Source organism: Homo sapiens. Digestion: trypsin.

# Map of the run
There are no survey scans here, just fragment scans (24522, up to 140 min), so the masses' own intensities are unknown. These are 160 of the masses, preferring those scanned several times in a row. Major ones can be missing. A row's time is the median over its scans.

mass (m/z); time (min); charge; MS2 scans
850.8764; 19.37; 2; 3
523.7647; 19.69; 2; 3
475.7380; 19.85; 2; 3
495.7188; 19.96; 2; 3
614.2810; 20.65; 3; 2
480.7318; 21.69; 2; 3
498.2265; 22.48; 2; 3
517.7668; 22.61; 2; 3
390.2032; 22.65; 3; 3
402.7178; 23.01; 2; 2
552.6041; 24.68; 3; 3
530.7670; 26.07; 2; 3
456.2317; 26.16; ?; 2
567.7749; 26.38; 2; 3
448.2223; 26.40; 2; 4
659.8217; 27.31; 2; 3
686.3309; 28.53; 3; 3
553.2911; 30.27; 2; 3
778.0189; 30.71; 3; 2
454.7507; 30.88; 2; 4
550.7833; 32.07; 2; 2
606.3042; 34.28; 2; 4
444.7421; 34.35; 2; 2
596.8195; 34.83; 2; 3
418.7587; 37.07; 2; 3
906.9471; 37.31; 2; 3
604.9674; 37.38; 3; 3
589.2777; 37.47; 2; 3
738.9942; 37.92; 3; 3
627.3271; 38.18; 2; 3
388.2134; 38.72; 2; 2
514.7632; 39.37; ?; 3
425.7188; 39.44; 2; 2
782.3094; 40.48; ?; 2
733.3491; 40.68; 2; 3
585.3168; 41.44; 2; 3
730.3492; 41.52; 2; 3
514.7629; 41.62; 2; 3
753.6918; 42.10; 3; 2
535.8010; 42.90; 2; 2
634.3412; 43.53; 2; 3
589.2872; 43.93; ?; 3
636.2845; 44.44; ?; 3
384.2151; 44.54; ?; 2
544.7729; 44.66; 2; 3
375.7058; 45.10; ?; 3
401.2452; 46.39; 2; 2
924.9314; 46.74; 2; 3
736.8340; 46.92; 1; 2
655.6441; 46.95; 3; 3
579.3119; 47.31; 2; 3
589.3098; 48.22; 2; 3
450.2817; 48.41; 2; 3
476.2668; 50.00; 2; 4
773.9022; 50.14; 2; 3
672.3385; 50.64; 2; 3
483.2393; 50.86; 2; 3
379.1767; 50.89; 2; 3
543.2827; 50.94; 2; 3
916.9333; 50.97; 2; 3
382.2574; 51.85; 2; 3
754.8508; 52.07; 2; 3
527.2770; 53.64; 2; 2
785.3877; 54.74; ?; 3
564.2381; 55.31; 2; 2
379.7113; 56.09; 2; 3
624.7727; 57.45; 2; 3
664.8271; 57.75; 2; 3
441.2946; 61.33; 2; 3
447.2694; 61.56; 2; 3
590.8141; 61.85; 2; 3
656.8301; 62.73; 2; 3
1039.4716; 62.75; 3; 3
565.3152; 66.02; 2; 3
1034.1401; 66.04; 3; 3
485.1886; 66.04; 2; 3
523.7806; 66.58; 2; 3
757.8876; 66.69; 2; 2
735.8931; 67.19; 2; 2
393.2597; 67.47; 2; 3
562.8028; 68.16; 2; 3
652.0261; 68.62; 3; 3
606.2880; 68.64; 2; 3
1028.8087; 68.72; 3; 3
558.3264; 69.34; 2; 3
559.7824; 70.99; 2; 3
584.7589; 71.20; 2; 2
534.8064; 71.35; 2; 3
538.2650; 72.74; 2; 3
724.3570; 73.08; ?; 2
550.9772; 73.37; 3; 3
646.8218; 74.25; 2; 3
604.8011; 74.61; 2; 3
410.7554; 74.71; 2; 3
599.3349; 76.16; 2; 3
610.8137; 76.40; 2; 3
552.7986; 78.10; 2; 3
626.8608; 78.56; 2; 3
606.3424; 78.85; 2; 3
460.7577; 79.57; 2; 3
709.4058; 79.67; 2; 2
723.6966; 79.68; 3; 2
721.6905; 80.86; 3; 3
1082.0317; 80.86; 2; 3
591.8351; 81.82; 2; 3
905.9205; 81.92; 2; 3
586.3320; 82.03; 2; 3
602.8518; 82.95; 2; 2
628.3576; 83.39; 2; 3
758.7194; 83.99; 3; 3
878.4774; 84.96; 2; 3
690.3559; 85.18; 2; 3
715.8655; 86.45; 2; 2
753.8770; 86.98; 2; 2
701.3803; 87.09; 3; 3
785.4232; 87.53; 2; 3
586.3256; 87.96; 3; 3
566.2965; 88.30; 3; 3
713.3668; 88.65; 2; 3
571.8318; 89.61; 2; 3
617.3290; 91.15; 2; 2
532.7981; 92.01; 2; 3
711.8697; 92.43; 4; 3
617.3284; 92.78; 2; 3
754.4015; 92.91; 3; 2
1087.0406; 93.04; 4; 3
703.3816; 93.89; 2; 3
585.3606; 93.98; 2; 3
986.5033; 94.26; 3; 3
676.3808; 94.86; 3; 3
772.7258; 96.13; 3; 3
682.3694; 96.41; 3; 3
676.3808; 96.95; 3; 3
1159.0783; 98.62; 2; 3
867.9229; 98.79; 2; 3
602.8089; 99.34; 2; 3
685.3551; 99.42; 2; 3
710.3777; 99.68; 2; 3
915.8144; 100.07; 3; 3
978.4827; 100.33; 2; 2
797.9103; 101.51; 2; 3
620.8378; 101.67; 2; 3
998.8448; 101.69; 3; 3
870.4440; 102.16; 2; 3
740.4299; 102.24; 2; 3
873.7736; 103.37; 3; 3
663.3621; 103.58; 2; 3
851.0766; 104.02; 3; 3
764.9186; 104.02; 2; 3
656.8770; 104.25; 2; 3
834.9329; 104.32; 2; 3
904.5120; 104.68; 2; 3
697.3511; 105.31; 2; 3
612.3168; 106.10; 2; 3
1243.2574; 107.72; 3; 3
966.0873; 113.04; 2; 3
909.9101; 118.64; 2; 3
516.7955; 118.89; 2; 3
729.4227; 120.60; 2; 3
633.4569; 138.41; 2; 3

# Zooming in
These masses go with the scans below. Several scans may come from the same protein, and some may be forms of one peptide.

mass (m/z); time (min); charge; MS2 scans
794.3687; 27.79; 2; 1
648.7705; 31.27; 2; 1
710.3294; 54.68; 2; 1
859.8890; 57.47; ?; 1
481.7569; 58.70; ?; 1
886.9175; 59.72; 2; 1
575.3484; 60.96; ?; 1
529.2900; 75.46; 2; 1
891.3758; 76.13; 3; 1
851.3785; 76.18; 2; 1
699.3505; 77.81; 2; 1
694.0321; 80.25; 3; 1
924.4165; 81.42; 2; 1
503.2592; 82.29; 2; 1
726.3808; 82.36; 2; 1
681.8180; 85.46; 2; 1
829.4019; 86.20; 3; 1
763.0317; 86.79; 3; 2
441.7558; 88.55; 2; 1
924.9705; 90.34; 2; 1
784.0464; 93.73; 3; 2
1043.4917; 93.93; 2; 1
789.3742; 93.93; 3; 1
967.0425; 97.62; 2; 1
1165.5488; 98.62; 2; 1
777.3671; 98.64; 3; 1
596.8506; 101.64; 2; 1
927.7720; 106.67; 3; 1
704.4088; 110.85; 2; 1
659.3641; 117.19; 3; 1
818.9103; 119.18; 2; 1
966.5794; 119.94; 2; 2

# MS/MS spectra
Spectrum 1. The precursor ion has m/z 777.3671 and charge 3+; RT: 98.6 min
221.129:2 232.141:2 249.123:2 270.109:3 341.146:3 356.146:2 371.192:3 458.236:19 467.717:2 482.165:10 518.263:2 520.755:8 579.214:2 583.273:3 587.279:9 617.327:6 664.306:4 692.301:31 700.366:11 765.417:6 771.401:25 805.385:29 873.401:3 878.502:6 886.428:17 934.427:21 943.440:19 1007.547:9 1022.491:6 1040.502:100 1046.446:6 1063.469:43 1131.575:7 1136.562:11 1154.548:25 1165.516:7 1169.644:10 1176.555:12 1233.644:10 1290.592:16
Best candidate: [Carbamyl]-EHGDPLIEELNPGDALEPEGR, 0.75; something else, 0.25
Source protein: Cartilage acidic protein 1 (CRTAC1, Q9NQ79), if the peptide is right
Explained peaks: 232.141 -> y2, 458.236 -> y4, 587.279 -> y5, 700.366 -> y6, 771.401 -> y7, 886.428 -> y8, 943.440 -> y9, 1040.502 -> y10, 520.755 -> y10 2+, 1154.548 -> y11, 482.165 -> b4, 579.214 -> b5, 692.301 -> b6, 805.385 -> b7, 934.427 -> b8, 467.717 -> b8 2+, 1063.469 -> b9, 1176.555 -> b10, 1290.592 -> b11, 1022.491 -> y10-H2O, 664.306 -> a6, 270.109 -> internal-GDP, 341.146 -> internal-PGDA, 356.146 -> internal-EPE, 583.273 -> internal-PGDALE

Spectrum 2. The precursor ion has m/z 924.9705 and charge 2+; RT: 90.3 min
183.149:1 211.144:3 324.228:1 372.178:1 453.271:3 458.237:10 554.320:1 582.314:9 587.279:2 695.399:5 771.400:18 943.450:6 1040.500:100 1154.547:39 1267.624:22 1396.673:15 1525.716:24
Best candidate: PLIEELNPGDALEPEGR, 0.99
Source protein: Cartilage acidic protein 1 (CRTAC1, Q9NQ79)
Explained peaks: 458.237 -> y4, 587.279 -> y5, 771.400 -> y7, 943.450 -> y9, 1040.500 -> y10, 1154.547 -> y11, 1267.624 -> y12, 1396.673 -> y13, 1525.716 -> y14, 211.144 -> b2, 324.228 -> b3, 453.271 -> b4, 582.314 -> b5, 695.399 -> b6, 183.149 -> a2, 554.320 -> a5, 372.178 -> internal-IEE

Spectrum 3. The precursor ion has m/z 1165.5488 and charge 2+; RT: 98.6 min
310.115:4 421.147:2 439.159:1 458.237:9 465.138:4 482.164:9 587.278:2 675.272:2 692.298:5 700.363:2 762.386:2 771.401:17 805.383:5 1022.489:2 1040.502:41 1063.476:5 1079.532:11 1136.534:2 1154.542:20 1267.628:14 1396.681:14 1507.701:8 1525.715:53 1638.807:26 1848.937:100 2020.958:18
Against scan 2, this peptide measures about 481.16 Da heavier. Shared peaks include scan 2's y4, y5, y7, y10, y11, y12, y13 and y14. Moved by the same mass: that scan's b2 to 692.298 (b6 here), b3 to 805.383 (b7 here), b5 to 1063.476 (b9 here).
Best candidate: [Carbamyl]-EHGDPLIEELNPGDALEPEGR, 0.90
Source protein: Cartilage acidic protein 1 (CRTAC1, Q9NQ79)
Explained peaks: 458.237 -> y4, 587.278 -> y5, 700.363 -> y6, 771.401 -> y7, 1040.502 -> y10, 1154.542 -> y11, 1267.628 -> y12, 1396.681 -> y13, 1525.715 -> y14, 1638.807 -> y15, 1848.937 -> y17, 1079.532 -> y20 2+, 310.115 -> b2, 482.164 -> b4, 692.298 -> b6, 805.383 -> b7, 1063.476 -> b9, 1022.489 -> y10-H2O, 1136.534 -> y11-H2O, 1507.701 -> y14-H2O

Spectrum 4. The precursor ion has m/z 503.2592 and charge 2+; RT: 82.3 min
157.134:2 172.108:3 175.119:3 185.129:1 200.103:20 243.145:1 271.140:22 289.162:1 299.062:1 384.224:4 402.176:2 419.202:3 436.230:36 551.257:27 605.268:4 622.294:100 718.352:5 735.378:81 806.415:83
Best candidate: [Carbamyl]-GVALADFNR, 0.85; something else, 0.15
Source protein: Cartilage acidic protein 1 (CRTAC1, Q9NQ79)
Explained peaks: 175.119 -> y1, 289.162 -> y2, 436.230 -> y3, 551.257 -> y4, 622.294 -> y5, 735.378 -> y6, 806.415 -> y7, 200.103 -> b2, 271.140 -> b3, 384.224 -> b4, 419.202 -> y3-NH3, 605.268 -> y5-NH3, 718.352 -> y6-NH3, 172.108 -> a2, 243.145 -> a3, 157.134 -> internal-AL-CO, 185.129 -> internal-AL

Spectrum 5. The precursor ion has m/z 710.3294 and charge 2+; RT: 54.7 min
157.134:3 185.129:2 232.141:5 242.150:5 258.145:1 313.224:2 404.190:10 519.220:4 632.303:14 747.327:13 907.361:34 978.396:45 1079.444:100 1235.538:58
Best candidate: AIGVTAC[Carbamidomethyl]DIDGDGR, 0.99
Source protein: Cartilage acidic protein 1 (CRTAC1, Q9NQ79)
Explained peaks: 232.141 -> y2, 404.190 -> y4, 519.220 -> y5, 632.303 -> y6, 747.327 -> y7, 907.361 -> y8, 978.396 -> y9, 1079.444 -> y10, 1235.538 -> y12, 185.129 -> b2, 242.150 -> b3, 157.134 -> a2, 258.145 -> internal-GVT

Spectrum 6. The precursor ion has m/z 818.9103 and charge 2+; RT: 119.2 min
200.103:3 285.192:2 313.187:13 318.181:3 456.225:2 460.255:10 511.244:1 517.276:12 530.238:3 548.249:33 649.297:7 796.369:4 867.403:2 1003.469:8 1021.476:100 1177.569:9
Best candidate: [Carbamyl]-GVLFGVPGAFTPGC[Carbamidomethyl]SK, 0.90
Source protein: Peroxiredoxin-5, mitochondrial (PRDX5, P30044)
Explained peaks: 548.249 -> y5, 649.297 -> y6, 796.369 -> y7, 867.403 -> y8, 1021.476 -> y10, 511.244 -> y10 2+, 1177.569 -> y12, 200.103 -> b2, 313.187 -> b3, 460.255 -> b4, 517.276 -> b5, 530.238 -> y5-H2O, 1003.469 -> y10-H2O, 285.192 -> a3, 318.181 -> internal-LFG

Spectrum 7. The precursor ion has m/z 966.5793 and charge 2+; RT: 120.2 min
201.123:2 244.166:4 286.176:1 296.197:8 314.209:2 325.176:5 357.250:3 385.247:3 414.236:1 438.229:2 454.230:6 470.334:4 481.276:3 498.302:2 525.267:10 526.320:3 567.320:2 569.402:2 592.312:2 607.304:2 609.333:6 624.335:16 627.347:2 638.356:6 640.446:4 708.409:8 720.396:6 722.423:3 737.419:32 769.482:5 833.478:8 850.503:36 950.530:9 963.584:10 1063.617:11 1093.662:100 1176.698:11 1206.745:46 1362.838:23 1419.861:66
Best candidate: VTIAQGGVLPNIQ[Deamidated]AVLLPK, 0.95; VTIAQGGVLPN[Deamidated]IQAVLLPK, 0.05
The doubt is over which residue is modified.
Source protein: Histone H2AX (H2AX, P16104) (or a close relative)
Explained peaks (best match): 244.166 -> y2, 357.250 -> y3, 470.334 -> y4, 569.402 -> y5, 640.446 -> y6, 769.482 -> y7, 1093.662 -> y10, 1206.745 -> y11, 1362.838 -> y13, 1419.861 -> y14, 201.123 -> b2, 314.209 -> b3, 385.247 -> b4, 627.347 -> b7, 296.197 -> b3-H2O, 609.333 -> b7-H2O, 708.409 -> b8-H2O, 286.176 -> internal-TIA, 414.236 -> internal-TIAQ, 454.230 -> internal-PNIQ[Deamidated], 525.267 -> internal-PNIQ[Deamidated]A, 624.335 -> internal-PNIQ[Deamidated]AV

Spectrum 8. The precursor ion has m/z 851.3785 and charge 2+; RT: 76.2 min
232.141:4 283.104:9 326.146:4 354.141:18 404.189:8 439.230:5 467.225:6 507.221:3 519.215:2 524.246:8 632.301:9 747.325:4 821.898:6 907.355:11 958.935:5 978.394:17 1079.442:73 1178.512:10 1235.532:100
Compared with scan 5, this peptide measures about 282.10 Da heavier. The peaks in common include scan 5's y4, y5, y6, y7, y8, y9, y10 and y12. Moved by the same mass: scan 5's b2 to 467.225 (b5 here), b3 to 524.246 (b6 here).
Best candidate: [Gln->pyro-Glu]-QGNAIGVTAC[Carbamidomethyl]DIDGDGR, 0.99
Source protein: Cartilage acidic protein 1 (CRTAC1, Q9NQ79)
Explained peaks: 232.141 -> y2, 404.189 -> y4, 519.215 -> y5, 632.301 -> y6, 747.325 -> y7, 907.355 -> y8, 978.394 -> y9, 1079.442 -> y10, 1178.512 -> y11, 1235.532 -> y12, 283.104 -> b3, 354.141 -> b4, 467.225 -> b5, 524.246 -> b6, 507.221 -> b6-NH3, 326.146 -> a4, 439.230 -> a5

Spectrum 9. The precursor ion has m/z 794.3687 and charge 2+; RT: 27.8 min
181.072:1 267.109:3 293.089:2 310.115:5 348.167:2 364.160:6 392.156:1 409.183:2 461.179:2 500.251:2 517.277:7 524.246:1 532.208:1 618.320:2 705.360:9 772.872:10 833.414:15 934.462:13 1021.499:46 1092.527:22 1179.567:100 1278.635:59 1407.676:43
Best candidate: [Carbamyl]-HEVSASTQSTPASSR, 0.90
Source protein: Spectrin beta chain, non-erythrocytic 1 (SPTBN1, Q01082)
Explained peaks: 517.277 -> y5, 618.320 -> y6, 705.360 -> y7, 833.414 -> y8, 934.462 -> y9, 1021.499 -> y10, 1092.527 -> y11, 1179.567 -> y12, 1278.635 -> y13, 1407.676 -> y14, 181.072 -> b1, 310.115 -> b2, 409.183 -> b3, 500.251 -> y5-NH3

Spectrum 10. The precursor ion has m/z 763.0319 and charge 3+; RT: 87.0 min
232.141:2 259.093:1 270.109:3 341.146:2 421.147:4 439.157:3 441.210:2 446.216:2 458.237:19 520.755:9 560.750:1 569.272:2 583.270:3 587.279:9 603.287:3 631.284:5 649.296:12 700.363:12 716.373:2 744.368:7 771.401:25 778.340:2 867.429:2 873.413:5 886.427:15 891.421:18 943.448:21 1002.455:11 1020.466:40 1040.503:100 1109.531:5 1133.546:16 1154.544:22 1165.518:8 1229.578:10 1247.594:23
Against scan 3, the neutral mass is about 43.01 Da lighter. The peaks in common include scan 3's y4, y5, y6, y7, y10 and y11. Moved by the same mass: that scan's b4 to 439.157, b6 to 649.296, b9 to 1020.466.
Best candidate: EHGDPLIEELNPGDALEPEGR, 0.99
Source protein: Cartilage acidic protein 1 (CRTAC1, Q9NQ79)
Explained peaks: 232.141 -> y2, 458.237 -> y4, 587.279 -> y5, 700.363 -> y6, 771.401 -> y7, 886.427 -> y8, 943.448 -> y9, 1040.503 -> y10, 520.755 -> y10 2+, 1154.544 -> y11, 439.157 -> b4, 649.296 -> b6, 891.421 -> b8, 446.216 -> b8 2+, 1020.466 -> b9, 1133.546 -> b10, 1247.594 -> b11, 441.210 -> y4-NH3, 569.272 -> y5-H2O, 421.147 -> b4-H2O, 631.284 -> b6-H2O, 744.368 -> b7-H2O, 873.413 -> b8-H2O, 1002.455 -> b9-H2O, 1229.578 -> b11-H2O, 259.093 -> internal-EE, 270.109 -> internal-GDP, 341.146 -> internal-PGDA, 583.270 -> internal-PGDALE

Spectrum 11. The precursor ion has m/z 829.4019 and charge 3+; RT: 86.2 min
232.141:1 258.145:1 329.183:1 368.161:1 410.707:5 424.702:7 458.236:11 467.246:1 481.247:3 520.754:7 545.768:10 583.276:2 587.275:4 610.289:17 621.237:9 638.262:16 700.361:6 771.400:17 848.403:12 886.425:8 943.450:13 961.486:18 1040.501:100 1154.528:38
Compared with scan 3, the neutral mass is about 156.10 Da heavier. Shared peaks include that scan's y4, y5, y6, y7 and y10. Shifted by that mass: scan 3's b4 to 638.262 (b5 here), b6 to 848.403 (b7 here), b7 to 961.486 (b8 here).
Best candidate: [Carbamyl]-REHGDPLIEELNPGDALEPEGR, 0.85; something else, 0.15
Source protein: Cartilage acidic protein 1 (CRTAC1, Q9NQ79)
Explained peaks: 232.141 -> y2, 458.236 -> y4, 587.275 -> y5, 700.361 -> y6, 771.400 -> y7, 886.425 -> y8, 943.450 -> y9, 1040.501 -> y10, 520.754 -> y10 2+, 638.262 -> b5, 368.161 -> b6 2+, 848.403 -> b7, 424.702 -> b7 2+, 961.486 -> b8, 481.247 -> b8 2+, 545.768 -> b9 2+, 610.289 -> b10 2+, 621.237 -> b5-NH3, 583.276 -> internal-PGDALE

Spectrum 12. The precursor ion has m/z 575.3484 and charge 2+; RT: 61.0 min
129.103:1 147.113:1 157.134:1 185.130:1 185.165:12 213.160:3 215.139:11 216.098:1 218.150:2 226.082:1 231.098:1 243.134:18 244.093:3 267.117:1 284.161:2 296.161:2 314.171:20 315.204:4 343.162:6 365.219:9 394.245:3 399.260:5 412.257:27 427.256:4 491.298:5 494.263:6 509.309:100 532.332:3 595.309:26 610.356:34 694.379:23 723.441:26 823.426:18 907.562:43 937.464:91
Best candidate: LEAIITPPPAK, 0.99
Source protein: Core histone macro-H2A.1 (MACROH2A1, O75367)
Explained peaks: 147.113 -> y1, 218.150 -> y2, 315.204 -> y3, 412.257 -> y4, 509.309 -> y5, 610.356 -> y6, 723.441 -> y7, 907.562 -> y9, 243.134 -> b2, 314.171 -> b3, 427.256 -> b4, 129.103 -> y1-H2O, 394.245 -> y4-H2O, 296.161 -> b3-H2O, 215.139 -> a2, 399.260 -> a4, 157.134 -> internal-AI-CO, 185.130 -> internal-AI

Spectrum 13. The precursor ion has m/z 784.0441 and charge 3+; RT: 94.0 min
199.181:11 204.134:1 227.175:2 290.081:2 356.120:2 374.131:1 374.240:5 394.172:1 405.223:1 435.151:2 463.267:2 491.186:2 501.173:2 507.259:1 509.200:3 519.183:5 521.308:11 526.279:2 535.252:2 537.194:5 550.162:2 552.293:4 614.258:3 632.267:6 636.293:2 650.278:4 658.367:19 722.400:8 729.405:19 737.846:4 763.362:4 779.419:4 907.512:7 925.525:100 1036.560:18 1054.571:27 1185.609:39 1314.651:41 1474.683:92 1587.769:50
Best candidate: IIDGGSGYLC[Carbamidomethyl]EMEPVAHFGLGK, 0.99
Source protein: Cartilage acidic protein 1 (CRTAC1, Q9NQ79)
Explained peaks: 204.134 -> y2, 374.240 -> y4, 521.308 -> y5, 658.367 -> y6, 729.405 -> y7, 925.525 -> y9, 463.267 -> y9 2+, 1054.571 -> y10, 1185.609 -> y11, 1314.651 -> y12, 1474.683 -> y13, 737.846 -> y13 2+, 1587.769 -> y14, 227.175 -> b2, 763.362 -> b8, 1036.560 -> y10-H2O, 199.181 -> a2, 290.081 -> internal-C[Carbamidomethyl]E, 405.223 -> internal-PVAH, 550.162 -> internal-C[Carbamidomethyl]EME, 552.293 -> internal-PVAHF

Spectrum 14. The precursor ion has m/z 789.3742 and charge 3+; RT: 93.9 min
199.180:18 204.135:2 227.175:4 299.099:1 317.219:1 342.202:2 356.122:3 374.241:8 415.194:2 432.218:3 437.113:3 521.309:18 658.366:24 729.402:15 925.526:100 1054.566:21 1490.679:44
Relative to scan 13, this peptide measures about 15.99 Da heavier. Recurring here: scan 13's b2, y2, y4, y5, y6, y7, y9 and y10. Shifted by that mass: scan 13's y13 to 1490.679.
Best candidate: IIDGGSGYLC[Carbamidomethyl]EM[Oxidation]EPVAHFGLGK, 0.99
Source protein: Cartilage acidic protein 1 (CRTAC1, Q9NQ79)
Explained peaks: 204.135 -> y2, 317.219 -> y3, 374.241 -> y4, 521.309 -> y5, 658.366 -> y6, 729.402 -> y7, 925.526 -> y9, 1054.566 -> y10, 1490.679 -> y13, 227.175 -> b2, 342.202 -> b3, 199.180 -> a2, 437.113 -> internal-C[Carbamidomethyl]EM[Oxidation]

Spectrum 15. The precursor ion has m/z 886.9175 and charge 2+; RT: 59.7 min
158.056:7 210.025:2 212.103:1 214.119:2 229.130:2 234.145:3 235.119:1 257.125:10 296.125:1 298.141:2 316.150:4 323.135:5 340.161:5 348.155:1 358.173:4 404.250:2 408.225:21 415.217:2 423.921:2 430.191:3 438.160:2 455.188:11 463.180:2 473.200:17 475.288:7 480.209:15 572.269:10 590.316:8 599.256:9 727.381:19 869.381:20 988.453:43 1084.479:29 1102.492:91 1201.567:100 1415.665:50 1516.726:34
Best candidate: [Carbamyl]-NVTDVVNTC[Carbamidomethyl]HDAGISK, 0.90
Source protein: RNA-splicing ligase RtcB homolog (RTCB, Q9Y3I0)
Explained peaks: 234.145 -> y2, 404.250 -> y4, 475.288 -> y5, 590.316 -> y6, 727.381 -> y7, 988.453 -> y9, 1102.492 -> y10, 1201.567 -> y11, 1415.665 -> y13, 158.056 -> b1, 257.125 -> b2, 358.173 -> b3, 473.200 -> b4, 572.269 -> b5, 1084.479 -> y10-H2O, 340.161 -> b3-H2O, 455.188 -> b4-H2O, 229.130 -> a2, 214.119 -> internal-VN, 298.141 -> internal-VTD-H2O, 316.150 -> internal-VTD, 415.217 -> internal-VTDV

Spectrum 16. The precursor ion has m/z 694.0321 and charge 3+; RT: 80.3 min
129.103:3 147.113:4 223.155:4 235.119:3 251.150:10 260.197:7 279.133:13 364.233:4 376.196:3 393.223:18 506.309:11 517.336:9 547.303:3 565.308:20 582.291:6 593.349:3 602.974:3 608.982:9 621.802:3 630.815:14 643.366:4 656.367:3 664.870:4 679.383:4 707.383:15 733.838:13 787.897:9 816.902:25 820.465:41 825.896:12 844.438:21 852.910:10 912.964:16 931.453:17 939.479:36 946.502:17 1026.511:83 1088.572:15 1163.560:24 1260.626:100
Best candidate: [Carbamyl]-VIHLSNLPHSGYSDSAVLK, 0.80; something else, 0.20
Source protein: Matrin-3 (MATR3, P43243), if the peptide is right
Explained peaks: 147.113 -> y1, 260.197 -> y2, 517.336 -> y5, 939.479 -> y9, 1026.511 -> y10, 1163.560 -> y11, 582.291 -> y11 2+, 1260.626 -> y12, 630.815 -> y12 2+, 787.897 -> y15 2+, 844.438 -> y16 2+, 912.964 -> y17 2+, 608.982 -> y17 3+, 393.223 -> b3, 506.309 -> b4, 593.349 -> b5, 707.383 -> b6, 820.465 -> b7, 825.896 -> b15 2+, 129.103 -> y1-H2O, 621.802 -> y12-H2O 2+, 816.902 -> b15-H2O 2+, 852.910 -> b16-NH3 2+, 223.155 -> internal-IH-CO, 235.119 -> internal-PH, 251.150 -> internal-IH, 364.233 -> internal-IHL

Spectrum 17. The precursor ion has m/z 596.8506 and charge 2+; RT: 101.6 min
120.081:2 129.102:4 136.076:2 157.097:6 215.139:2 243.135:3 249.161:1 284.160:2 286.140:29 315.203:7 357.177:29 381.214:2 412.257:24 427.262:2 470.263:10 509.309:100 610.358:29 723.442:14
Against scan 12, this peptide measures about 43.00 Da heavier. Shared peaks include that scan's y3, y4, y5, y6 and y7. Moved by the same mass: that scan's b2 to 286.140, b3 to 357.177, b4 to 470.263.
Best candidate: [Carbamyl]-LEAIITPPPAK, 0.90
Source protein: Core histone macro-H2A.1 (MACROH2A1, O75367)
Explained peaks: 315.203 -> y3, 412.257 -> y4, 509.309 -> y5, 610.358 -> y6, 723.442 -> y7, 157.097 -> b1, 286.140 -> b2, 357.177 -> b3, 470.263 -> b4, 129.102 -> a1, 215.139 -> internal-IT

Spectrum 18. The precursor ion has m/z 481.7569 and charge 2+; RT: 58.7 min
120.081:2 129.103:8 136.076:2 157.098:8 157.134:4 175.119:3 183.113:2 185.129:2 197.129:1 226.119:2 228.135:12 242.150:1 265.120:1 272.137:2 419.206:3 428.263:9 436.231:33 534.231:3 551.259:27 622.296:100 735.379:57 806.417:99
Relative to scan 4, the neutral mass is about 43.00 Da lighter. Recurring here: that scan's y1, y3, y4, y5, y6 and y7. Shifted by that mass: scan 4's b2 to 157.098, b3 to 228.135.
Best candidate: GVALADFNR, 0.99
Source protein: Cartilage acidic protein 1 (CRTAC1, Q9NQ79)
Explained peaks: 175.119 -> y1, 436.231 -> y3, 551.259 -> y4, 622.296 -> y5, 735.379 -> y6, 806.417 -> y7, 157.098 -> b2, 228.135 -> b3, 272.137 -> y2-NH3, 419.206 -> y3-NH3, 534.231 -> y4-NH3, 129.103 -> a2, 157.134 -> internal-AL-CO, 185.129 -> internal-AL, 120.081 -> Imm-F

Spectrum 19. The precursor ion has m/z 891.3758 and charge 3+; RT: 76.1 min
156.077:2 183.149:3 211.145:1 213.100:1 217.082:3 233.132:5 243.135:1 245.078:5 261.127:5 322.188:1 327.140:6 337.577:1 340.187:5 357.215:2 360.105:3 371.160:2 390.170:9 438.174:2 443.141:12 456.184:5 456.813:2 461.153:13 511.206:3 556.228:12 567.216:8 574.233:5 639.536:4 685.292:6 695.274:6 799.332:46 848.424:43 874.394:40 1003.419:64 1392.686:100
Best candidate: DEDTLQDPAPLEC[Carbamidomethyl]GQGFSQQENGH, 0.90
Source protein: Cartilage acidic protein 1 (CRTAC1, Q9NQ79)
Explained peaks: 156.077 -> y1, 213.100 -> y2, 327.140 -> y3, 456.184 -> y4, 799.332 -> y7, 1003.419 -> y9, 245.078 -> b2, 360.105 -> b3, 461.153 -> b4, 574.233 -> b5, 438.174 -> y4-H2O, 567.216 -> y5-NH3, 695.274 -> y6-NH3, 443.141 -> b4-H2O, 556.228 -> b5-H2O, 217.082 -> a2, 183.149 -> internal-PL-CO, 211.145 -> internal-PL, 243.135 -> internal-LE, 340.187 -> internal-PLE

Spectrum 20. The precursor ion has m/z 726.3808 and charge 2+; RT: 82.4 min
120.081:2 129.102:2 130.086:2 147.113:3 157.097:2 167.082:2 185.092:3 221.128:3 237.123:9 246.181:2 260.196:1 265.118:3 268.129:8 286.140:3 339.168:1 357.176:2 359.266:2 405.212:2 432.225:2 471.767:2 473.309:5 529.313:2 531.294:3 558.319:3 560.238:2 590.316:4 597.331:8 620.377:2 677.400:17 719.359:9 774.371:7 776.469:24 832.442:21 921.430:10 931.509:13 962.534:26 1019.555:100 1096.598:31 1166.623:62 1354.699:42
Best candidate: PSTFGGEVGFNIVK, 0.99
Source protein: Prostaglandin G/H synthase 1 (PTGS1, P23219)
Explained peaks: 147.113 -> y1, 246.181 -> y2, 359.266 -> y3, 473.309 -> y4, 620.377 -> y5, 677.400 -> y6, 776.469 -> y7, 962.534 -> y9, 1019.555 -> y10, 1166.623 -> y11, 1354.699 -> y13, 185.092 -> b2, 286.140 -> b3, 129.102 -> y1-H2O, 130.086 -> y1-NH3, 167.082 -> b2-H2O, 268.129 -> b3-H2O, 157.097 -> a2, 432.225 -> internal-GFNI, 120.081 -> Imm-F

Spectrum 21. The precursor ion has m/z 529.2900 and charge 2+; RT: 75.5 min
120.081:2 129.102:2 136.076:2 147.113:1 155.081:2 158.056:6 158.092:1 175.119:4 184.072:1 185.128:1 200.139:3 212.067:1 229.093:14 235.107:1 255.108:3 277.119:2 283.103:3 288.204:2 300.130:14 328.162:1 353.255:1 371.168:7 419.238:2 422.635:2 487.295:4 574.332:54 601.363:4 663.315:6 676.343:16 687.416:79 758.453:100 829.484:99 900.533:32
Best candidate: [Carbamyl]-NAAALSQALR, 0.85; something else, 0.15
Source protein: Selenoprotein H (SELENOH, Q8IZQ5)
Explained peaks: 175.119 -> y1, 288.204 -> y2, 487.295 -> y4, 574.332 -> y5, 687.416 -> y6, 758.453 -> y7, 829.484 -> y8, 900.533 -> y9, 158.056 -> b1, 229.093 -> b2, 300.130 -> b3, 371.168 -> b4, 158.092 -> y1-NH3, 212.067 -> b2-NH3, 283.103 -> b3-NH3, 185.128 -> internal-AL

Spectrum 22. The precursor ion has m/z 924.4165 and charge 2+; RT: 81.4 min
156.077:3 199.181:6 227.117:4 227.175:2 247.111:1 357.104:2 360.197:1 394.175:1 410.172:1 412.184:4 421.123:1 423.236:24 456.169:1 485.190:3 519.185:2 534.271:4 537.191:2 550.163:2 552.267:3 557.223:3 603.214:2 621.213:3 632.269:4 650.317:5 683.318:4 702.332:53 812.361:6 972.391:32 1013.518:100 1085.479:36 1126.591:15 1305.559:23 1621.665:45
Compared with scan 13, this peptide measures about 502.29 Da lighter. The peaks in common include scan 13's b2. Shifted by that mass: scan 13's y6 to 156.077 (y1 here), y7 to 227.117 (y2 here), y9 to 423.236 (y4 here), y11 to 683.318 (y6 here), y12 to 812.361 (y7 here).
Best candidate: IIDGGSGYLC[Carbamidomethyl]EMEPVAH, 0.99
Source protein: Cartilage acidic protein 1 (CRTAC1, Q9NQ79)
Explained peaks: 156.077 -> y1, 227.117 -> y2, 423.236 -> y4, 683.318 -> y6, 812.361 -> y7, 972.391 -> y8, 1085.479 -> y9, 1305.559 -> y11, 1621.665 -> y15, 227.175 -> b2, 534.271 -> y5-H2O, 199.181 -> a2, 421.123 -> internal-C[Carbamidomethyl]EM, 550.163 -> internal-C[Carbamidomethyl]EME

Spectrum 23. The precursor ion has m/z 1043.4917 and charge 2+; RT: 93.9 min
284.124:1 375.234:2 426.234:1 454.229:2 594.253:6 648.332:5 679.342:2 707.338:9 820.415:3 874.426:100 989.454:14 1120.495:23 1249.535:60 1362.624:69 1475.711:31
Best candidate: GNVGPDALIEMDPEASDLSR, 0.90
Source protein: Cartilage acidic protein 1 (CRTAC1, Q9NQ79)
Explained peaks: 375.234 -> y3, 648.332 -> y6, 874.426 -> y8, 989.454 -> y9, 1120.495 -> y10, 1249.535 -> y11, 1362.624 -> y12, 1475.711 -> y13, 594.253 -> b7-NH3, 707.338 -> b8-NH3, 820.415 -> b9-NH3, 284.124 -> internal-PDA

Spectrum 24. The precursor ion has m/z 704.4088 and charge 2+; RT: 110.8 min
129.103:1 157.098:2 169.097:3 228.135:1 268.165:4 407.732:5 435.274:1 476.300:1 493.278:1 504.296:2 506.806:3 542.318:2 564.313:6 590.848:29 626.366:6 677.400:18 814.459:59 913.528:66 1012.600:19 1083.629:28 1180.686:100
Best candidate: [Carbamyl]-IAPAVVHIELFR, 0.85; something else, 0.15
Source protein: Serine protease HTRA1 (HTRA1, Q92743)
Explained peaks: 435.274 -> y3, 564.313 -> y4, 677.400 -> y5, 814.459 -> y6, 407.732 -> y6 2+, 913.528 -> y7, 1012.600 -> y8, 506.806 -> y8 2+, 1083.629 -> y9, 542.318 -> y9 2+, 1180.686 -> y10, 590.848 -> y10 2+, 626.366 -> y11 2+, 157.098 -> b1, 228.135 -> b2, 129.103 -> a1, 169.097 -> internal-AP, 268.165 -> internal-PAV, 493.278 -> internal-HIEL, 504.296 -> internal-PAVVH

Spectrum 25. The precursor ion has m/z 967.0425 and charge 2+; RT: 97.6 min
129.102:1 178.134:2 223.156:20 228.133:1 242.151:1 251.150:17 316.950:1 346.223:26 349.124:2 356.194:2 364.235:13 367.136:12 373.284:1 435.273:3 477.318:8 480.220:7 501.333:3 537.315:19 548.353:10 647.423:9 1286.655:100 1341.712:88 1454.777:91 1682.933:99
Best candidate: HILLAVANDEELNQLLK, 0.90
Source protein: Core histone macro-H2A.1 (MACROH2A1, O75367) (or a close relative)
Explained peaks: 373.284 -> y3, 501.333 -> y4, 1286.655 -> y11, 1682.933 -> y15, 251.150 -> b2, 364.235 -> b3, 477.318 -> b4, 548.353 -> b5, 647.423 -> b6, 129.102 -> y1-H2O, 346.223 -> b3-H2O, 223.156 -> a2, 228.133 -> internal-LN, 242.151 -> internal-QL, 356.194 -> internal-LNQ

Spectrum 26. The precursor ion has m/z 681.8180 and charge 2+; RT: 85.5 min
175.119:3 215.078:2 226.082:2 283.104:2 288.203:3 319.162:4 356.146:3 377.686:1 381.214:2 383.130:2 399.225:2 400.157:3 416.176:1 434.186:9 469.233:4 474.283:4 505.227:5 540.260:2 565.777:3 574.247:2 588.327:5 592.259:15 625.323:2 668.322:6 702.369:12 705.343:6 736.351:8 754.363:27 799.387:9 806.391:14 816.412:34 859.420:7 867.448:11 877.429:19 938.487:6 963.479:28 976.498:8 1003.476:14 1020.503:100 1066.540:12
Best candidate: [Carbamyl]-GNQGFNNNWLR, 0.85; something else, 0.15
Source protein: Cartilage acidic protein 1 (CRTAC1, Q9NQ79)
Explained peaks: 175.119 -> y1, 288.203 -> y2, 474.283 -> y3, 588.327 -> y4, 702.369 -> y5, 816.412 -> y6, 963.479 -> y7, 1020.503 -> y8, 215.078 -> b2, 400.157 -> b4, 799.387 -> y6-NH3, 1003.476 -> y8-NH3, 383.130 -> b4-NH3

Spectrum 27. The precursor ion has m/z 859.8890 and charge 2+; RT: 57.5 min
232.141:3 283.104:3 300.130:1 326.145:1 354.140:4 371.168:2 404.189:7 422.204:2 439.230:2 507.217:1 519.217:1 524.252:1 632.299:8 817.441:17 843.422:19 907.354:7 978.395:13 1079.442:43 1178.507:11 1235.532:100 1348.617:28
Relative to scan 8, the neutral mass is about 17.02 Da heavier. Shared peaks include scan 8's y4, y5, y6, y8, y9, y10, y11 and y12. Shifted by that mass: that scan's b3 to 300.130, b4 to 371.168.
Best candidate: QGNAIGVTAC[Carbamidomethyl]DIDGDGR, 0.99
Source protein: Cartilage acidic protein 1 (CRTAC1, Q9NQ79)
Explained peaks: 232.141 -> y2, 404.189 -> y4, 519.217 -> y5, 632.299 -> y6, 907.354 -> y8, 978.395 -> y9, 1079.442 -> y10, 1178.507 -> y11, 1235.532 -> y12, 1348.617 -> y13, 300.130 -> b3, 371.168 -> b4, 283.104 -> b3-NH3, 354.140 -> b4-NH3, 524.252 -> b6-NH3

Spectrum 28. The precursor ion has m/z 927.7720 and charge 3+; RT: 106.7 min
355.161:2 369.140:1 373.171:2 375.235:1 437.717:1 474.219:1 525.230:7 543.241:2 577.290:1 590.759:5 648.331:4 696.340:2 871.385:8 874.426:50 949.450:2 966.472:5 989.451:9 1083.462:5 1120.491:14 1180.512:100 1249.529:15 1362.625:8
Against scan 23, the neutral mass is about 695.33 Da heavier. Recurring here: scan 23's y3, y6, y8, y9, y10, y11 and y12.
Best candidate: IANYAYGNVGPDALIEMDPEASDLSR, 0.90
Source protein: Cartilage acidic protein 1 (CRTAC1, Q9NQ79)
Explained peaks: 375.235 -> y3, 577.290 -> y5, 648.331 -> y6, 874.426 -> y8, 437.717 -> y8 2+, 989.451 -> y9, 1120.491 -> y10, 1249.529 -> y11, 1362.625 -> y12, 696.340 -> b6, 966.472 -> b9, 871.385 -> y16-NH3 2+, 949.450 -> b9-NH3

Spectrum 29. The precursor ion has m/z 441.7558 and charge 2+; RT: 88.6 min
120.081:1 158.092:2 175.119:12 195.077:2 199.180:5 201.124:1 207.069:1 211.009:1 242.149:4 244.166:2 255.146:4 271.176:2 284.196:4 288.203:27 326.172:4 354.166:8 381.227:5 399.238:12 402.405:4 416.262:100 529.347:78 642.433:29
Best candidate: [Gln->pyro-Glu]-QELLQLR, 0.99
Source protein: Cingulin (CGN, Q9P2M7) (or a close relative)
Explained peaks: 175.119 -> y1, 288.203 -> y2, 416.262 -> y3, 529.347 -> y4, 642.433 -> y5, 354.166 -> b3, 158.092 -> y1-NH3, 271.176 -> y2-NH3, 399.238 -> y3-NH3, 326.172 -> a3, 242.149 -> internal-LQ

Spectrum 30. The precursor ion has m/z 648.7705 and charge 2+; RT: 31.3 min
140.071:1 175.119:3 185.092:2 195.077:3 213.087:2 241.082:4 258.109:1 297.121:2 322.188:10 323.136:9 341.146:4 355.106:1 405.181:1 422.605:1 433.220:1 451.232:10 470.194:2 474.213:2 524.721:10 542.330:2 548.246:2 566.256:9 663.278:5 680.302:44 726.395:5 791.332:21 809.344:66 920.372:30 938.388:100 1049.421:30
Best candidate: ETQEENDEFR, 0.99
Source protein: Cingulin (CGN, Q9P2M7)
Explained peaks: 175.119 -> y1, 322.188 -> y2, 451.232 -> y3, 566.256 -> y4, 680.302 -> y5, 809.344 -> y6, 938.388 -> y7, 433.220 -> y3-H2O, 548.246 -> y4-H2O, 663.278 -> y5-NH3, 791.332 -> y6-H2O, 920.372 -> y7-H2O, 1049.421 -> y8-NH3, 524.721 -> y8-H2O 2+, 213.087 -> b2-H2O, 341.146 -> b3-H2O, 470.194 -> b4-H2O, 258.109 -> internal-QE

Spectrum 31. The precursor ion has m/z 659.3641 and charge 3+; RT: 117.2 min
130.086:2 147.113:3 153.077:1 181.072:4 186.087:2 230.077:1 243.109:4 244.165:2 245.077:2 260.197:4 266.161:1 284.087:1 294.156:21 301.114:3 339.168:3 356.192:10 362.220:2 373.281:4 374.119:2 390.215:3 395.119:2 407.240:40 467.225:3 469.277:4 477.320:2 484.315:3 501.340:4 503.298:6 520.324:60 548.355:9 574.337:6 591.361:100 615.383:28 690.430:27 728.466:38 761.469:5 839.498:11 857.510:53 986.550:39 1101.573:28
Against scan 25, the neutral mass is about 43.00 Da heavier. Recurring here: scan 25's y3 and y4. Shifted by that mass: that scan's b2 to 294.156, b3 to 407.240, b4 to 520.324, b5 to 591.361, b6 to 690.430.
Best candidate: [Carbamyl]-HILLAVANDEELNQLLK, 0.90
Source protein: Core histone macro-H2A.1 (MACROH2A1, O75367) (or a close relative)
Explained peaks: 147.113 -> y1, 260.197 -> y2, 373.281 -> y3, 501.340 -> y4, 615.383 -> y5, 728.466 -> y6, 857.510 -> y7, 986.550 -> y8, 1101.573 -> y9, 181.072 -> b1, 294.156 -> b2, 407.240 -> b3, 520.324 -> b4, 591.361 -> b5, 690.430 -> b6, 761.469 -> b7, 130.086 -> y1-NH3, 484.315 -> y4-NH3, 839.498 -> y7-H2O, 153.077 -> a1, 266.161 -> a2, 186.087 -> internal-AN, 230.077 -> internal-ND, 243.109 -> internal-NQ, 245.077 -> internal-DE, 301.114 -> internal-AND, 356.192 -> internal-LNQ, 374.119 -> internal-DEE, 469.277 -> internal-LNQL

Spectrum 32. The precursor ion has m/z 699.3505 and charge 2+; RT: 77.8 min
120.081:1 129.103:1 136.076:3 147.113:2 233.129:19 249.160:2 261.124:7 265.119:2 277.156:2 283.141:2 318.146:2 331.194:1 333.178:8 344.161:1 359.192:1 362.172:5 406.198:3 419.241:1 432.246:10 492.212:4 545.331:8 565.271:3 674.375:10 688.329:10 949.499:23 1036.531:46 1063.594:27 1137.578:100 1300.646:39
Best candidate: PYTSFQELVGEK, 0.99
Source protein: Prostaglandin G/H synthase 1 (PTGS1, P23219)
Explained peaks: 147.113 -> y1, 333.178 -> y3, 432.246 -> y4, 545.331 -> y5, 674.375 -> y6, 949.499 -> y8, 1036.531 -> y9, 1137.578 -> y10, 1300.646 -> y11, 261.124 -> b2, 362.172 -> b3, 129.103 -> y1-H2O, 344.161 -> b3-H2O, 233.129 -> a2, 265.119 -> internal-YT, 492.212 -> internal-SFQE, 120.081 -> Imm-F, 136.076 -> Imm-Y

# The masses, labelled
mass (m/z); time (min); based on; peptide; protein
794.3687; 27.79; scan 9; [Carbamyl]-HEVSASTQSTPASSR; SPTBN1
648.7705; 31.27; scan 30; ETQEENDEFR; CGN
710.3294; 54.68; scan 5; AIGVTAC[Carbamidomethyl]DIDGDGR; CRTAC1
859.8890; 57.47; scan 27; QGNAIGVTAC[Carbamidomethyl]DIDGDGR; CRTAC1
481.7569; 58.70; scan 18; GVALADFNR; CRTAC1
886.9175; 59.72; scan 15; [Carbamyl]-NVTDVVNTC[Carbamidomethyl]HDAGISK; RTCB
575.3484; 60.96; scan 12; LEAIITPPPAK; MACROH2A1
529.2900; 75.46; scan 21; [Carbamyl]-NAAALSQALR; SELENOH
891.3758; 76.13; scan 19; DEDTLQDPAPLEC[Carbamidomethyl]GQGFSQQENGH; CRTAC1
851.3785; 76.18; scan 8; [Gln->pyro-Glu]-QGNAIGVTAC[Carbamidomethyl]DIDGDGR; CRTAC1
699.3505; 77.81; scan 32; PYTSFQELVGEK; PTGS1
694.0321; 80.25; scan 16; [Carbamyl]-VIHLSNLPHSGYSDSAVLK (uncertain); MATR3, if the peptide is right
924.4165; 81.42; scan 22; IIDGGSGYLC[Carbamidomethyl]EMEPVAH; CRTAC1
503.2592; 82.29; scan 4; [Carbamyl]-GVALADFNR; CRTAC1
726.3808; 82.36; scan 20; PSTFGGEVGFNIVK; PTGS1
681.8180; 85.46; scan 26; [Carbamyl]-GNQGFNNNWLR; CRTAC1
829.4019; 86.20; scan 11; [Carbamyl]-REHGDPLIEELNPGDALEPEGR; CRTAC1
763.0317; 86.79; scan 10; EHGDPLIEELNPGDALEPEGR; CRTAC1
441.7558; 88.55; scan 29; [Gln->pyro-Glu]-QELLQLR; CGN (or a close relative)
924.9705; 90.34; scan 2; PLIEELNPGDALEPEGR; CRTAC1
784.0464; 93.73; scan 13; IIDGGSGYLC[Carbamidomethyl]EMEPVAHFGLGK; CRTAC1
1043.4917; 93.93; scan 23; GNVGPDALIEMDPEASDLSR; CRTAC1
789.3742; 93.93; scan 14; IIDGGSGYLC[Carbamidomethyl]EM[Oxidation]EPVAHFGLGK; CRTAC1
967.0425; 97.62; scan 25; HILLAVANDEELNQLLK; MACROH2A1 (or a close relative)
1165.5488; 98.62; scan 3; [Carbamyl]-EHGDPLIEELNPGDALEPEGR; CRTAC1
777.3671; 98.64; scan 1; [Carbamyl]-EHGDPLIEELNPGDALEPEGR (uncertain); CRTAC1, if the peptide is right
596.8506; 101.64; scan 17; [Carbamyl]-LEAIITPPPAK; MACROH2A1
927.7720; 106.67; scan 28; IANYAYGNVGPDALIEMDPEASDLSR; CRTAC1
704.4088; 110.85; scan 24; [Carbamyl]-IAPAVVHIELFR; HTRA1
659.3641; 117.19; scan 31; [Carbamyl]-HILLAVANDEELNQLLK; MACROH2A1 (or a close relative)
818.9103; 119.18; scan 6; [Carbamyl]-GVLFGVPGAFTPGC[Carbamidomethyl]SK; PRDX5
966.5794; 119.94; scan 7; VTIAQGGVLPNIQ[Deamidated]AVLLPK (site uncertain); H2AX (or a close relative)

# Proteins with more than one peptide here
- Scans 2, 3, 4, 5, 8, 10, 11, 13, 14, 18, 19, 22, 23, 26, 27 and 28: 12 peptides of Cartilage acidic protein 1 (CRTAC1, Q9NQ79). These scans cover residues 111-127, 195-220, 294-302, 382-403, 437-447, 476-497 and 533-556 of its 661 residues. Scan 1 may belong here too.
- Scans 12, 17, 25 and 31: 2 peptides of Core histone macro-H2A.1 (MACROH2A1, O75367). These scans cover residues 80-96 and 124-134 of its 369 residues. 1 of the peptides could also come from a close relative.
- Scans 20 and 32: 2 peptides of Prostaglandin G/H synthase 1 (PTGS1, P23219). These scans cover residues 473-484 and 546-559 of its 599 residues.
- Scans 29 and 30: 2 peptides of Cingulin (CGN, Q9P2M7). These scans cover residues 587-593 and 727-736 of its 1203 residues. 1 of the peptides could also come from a close relative.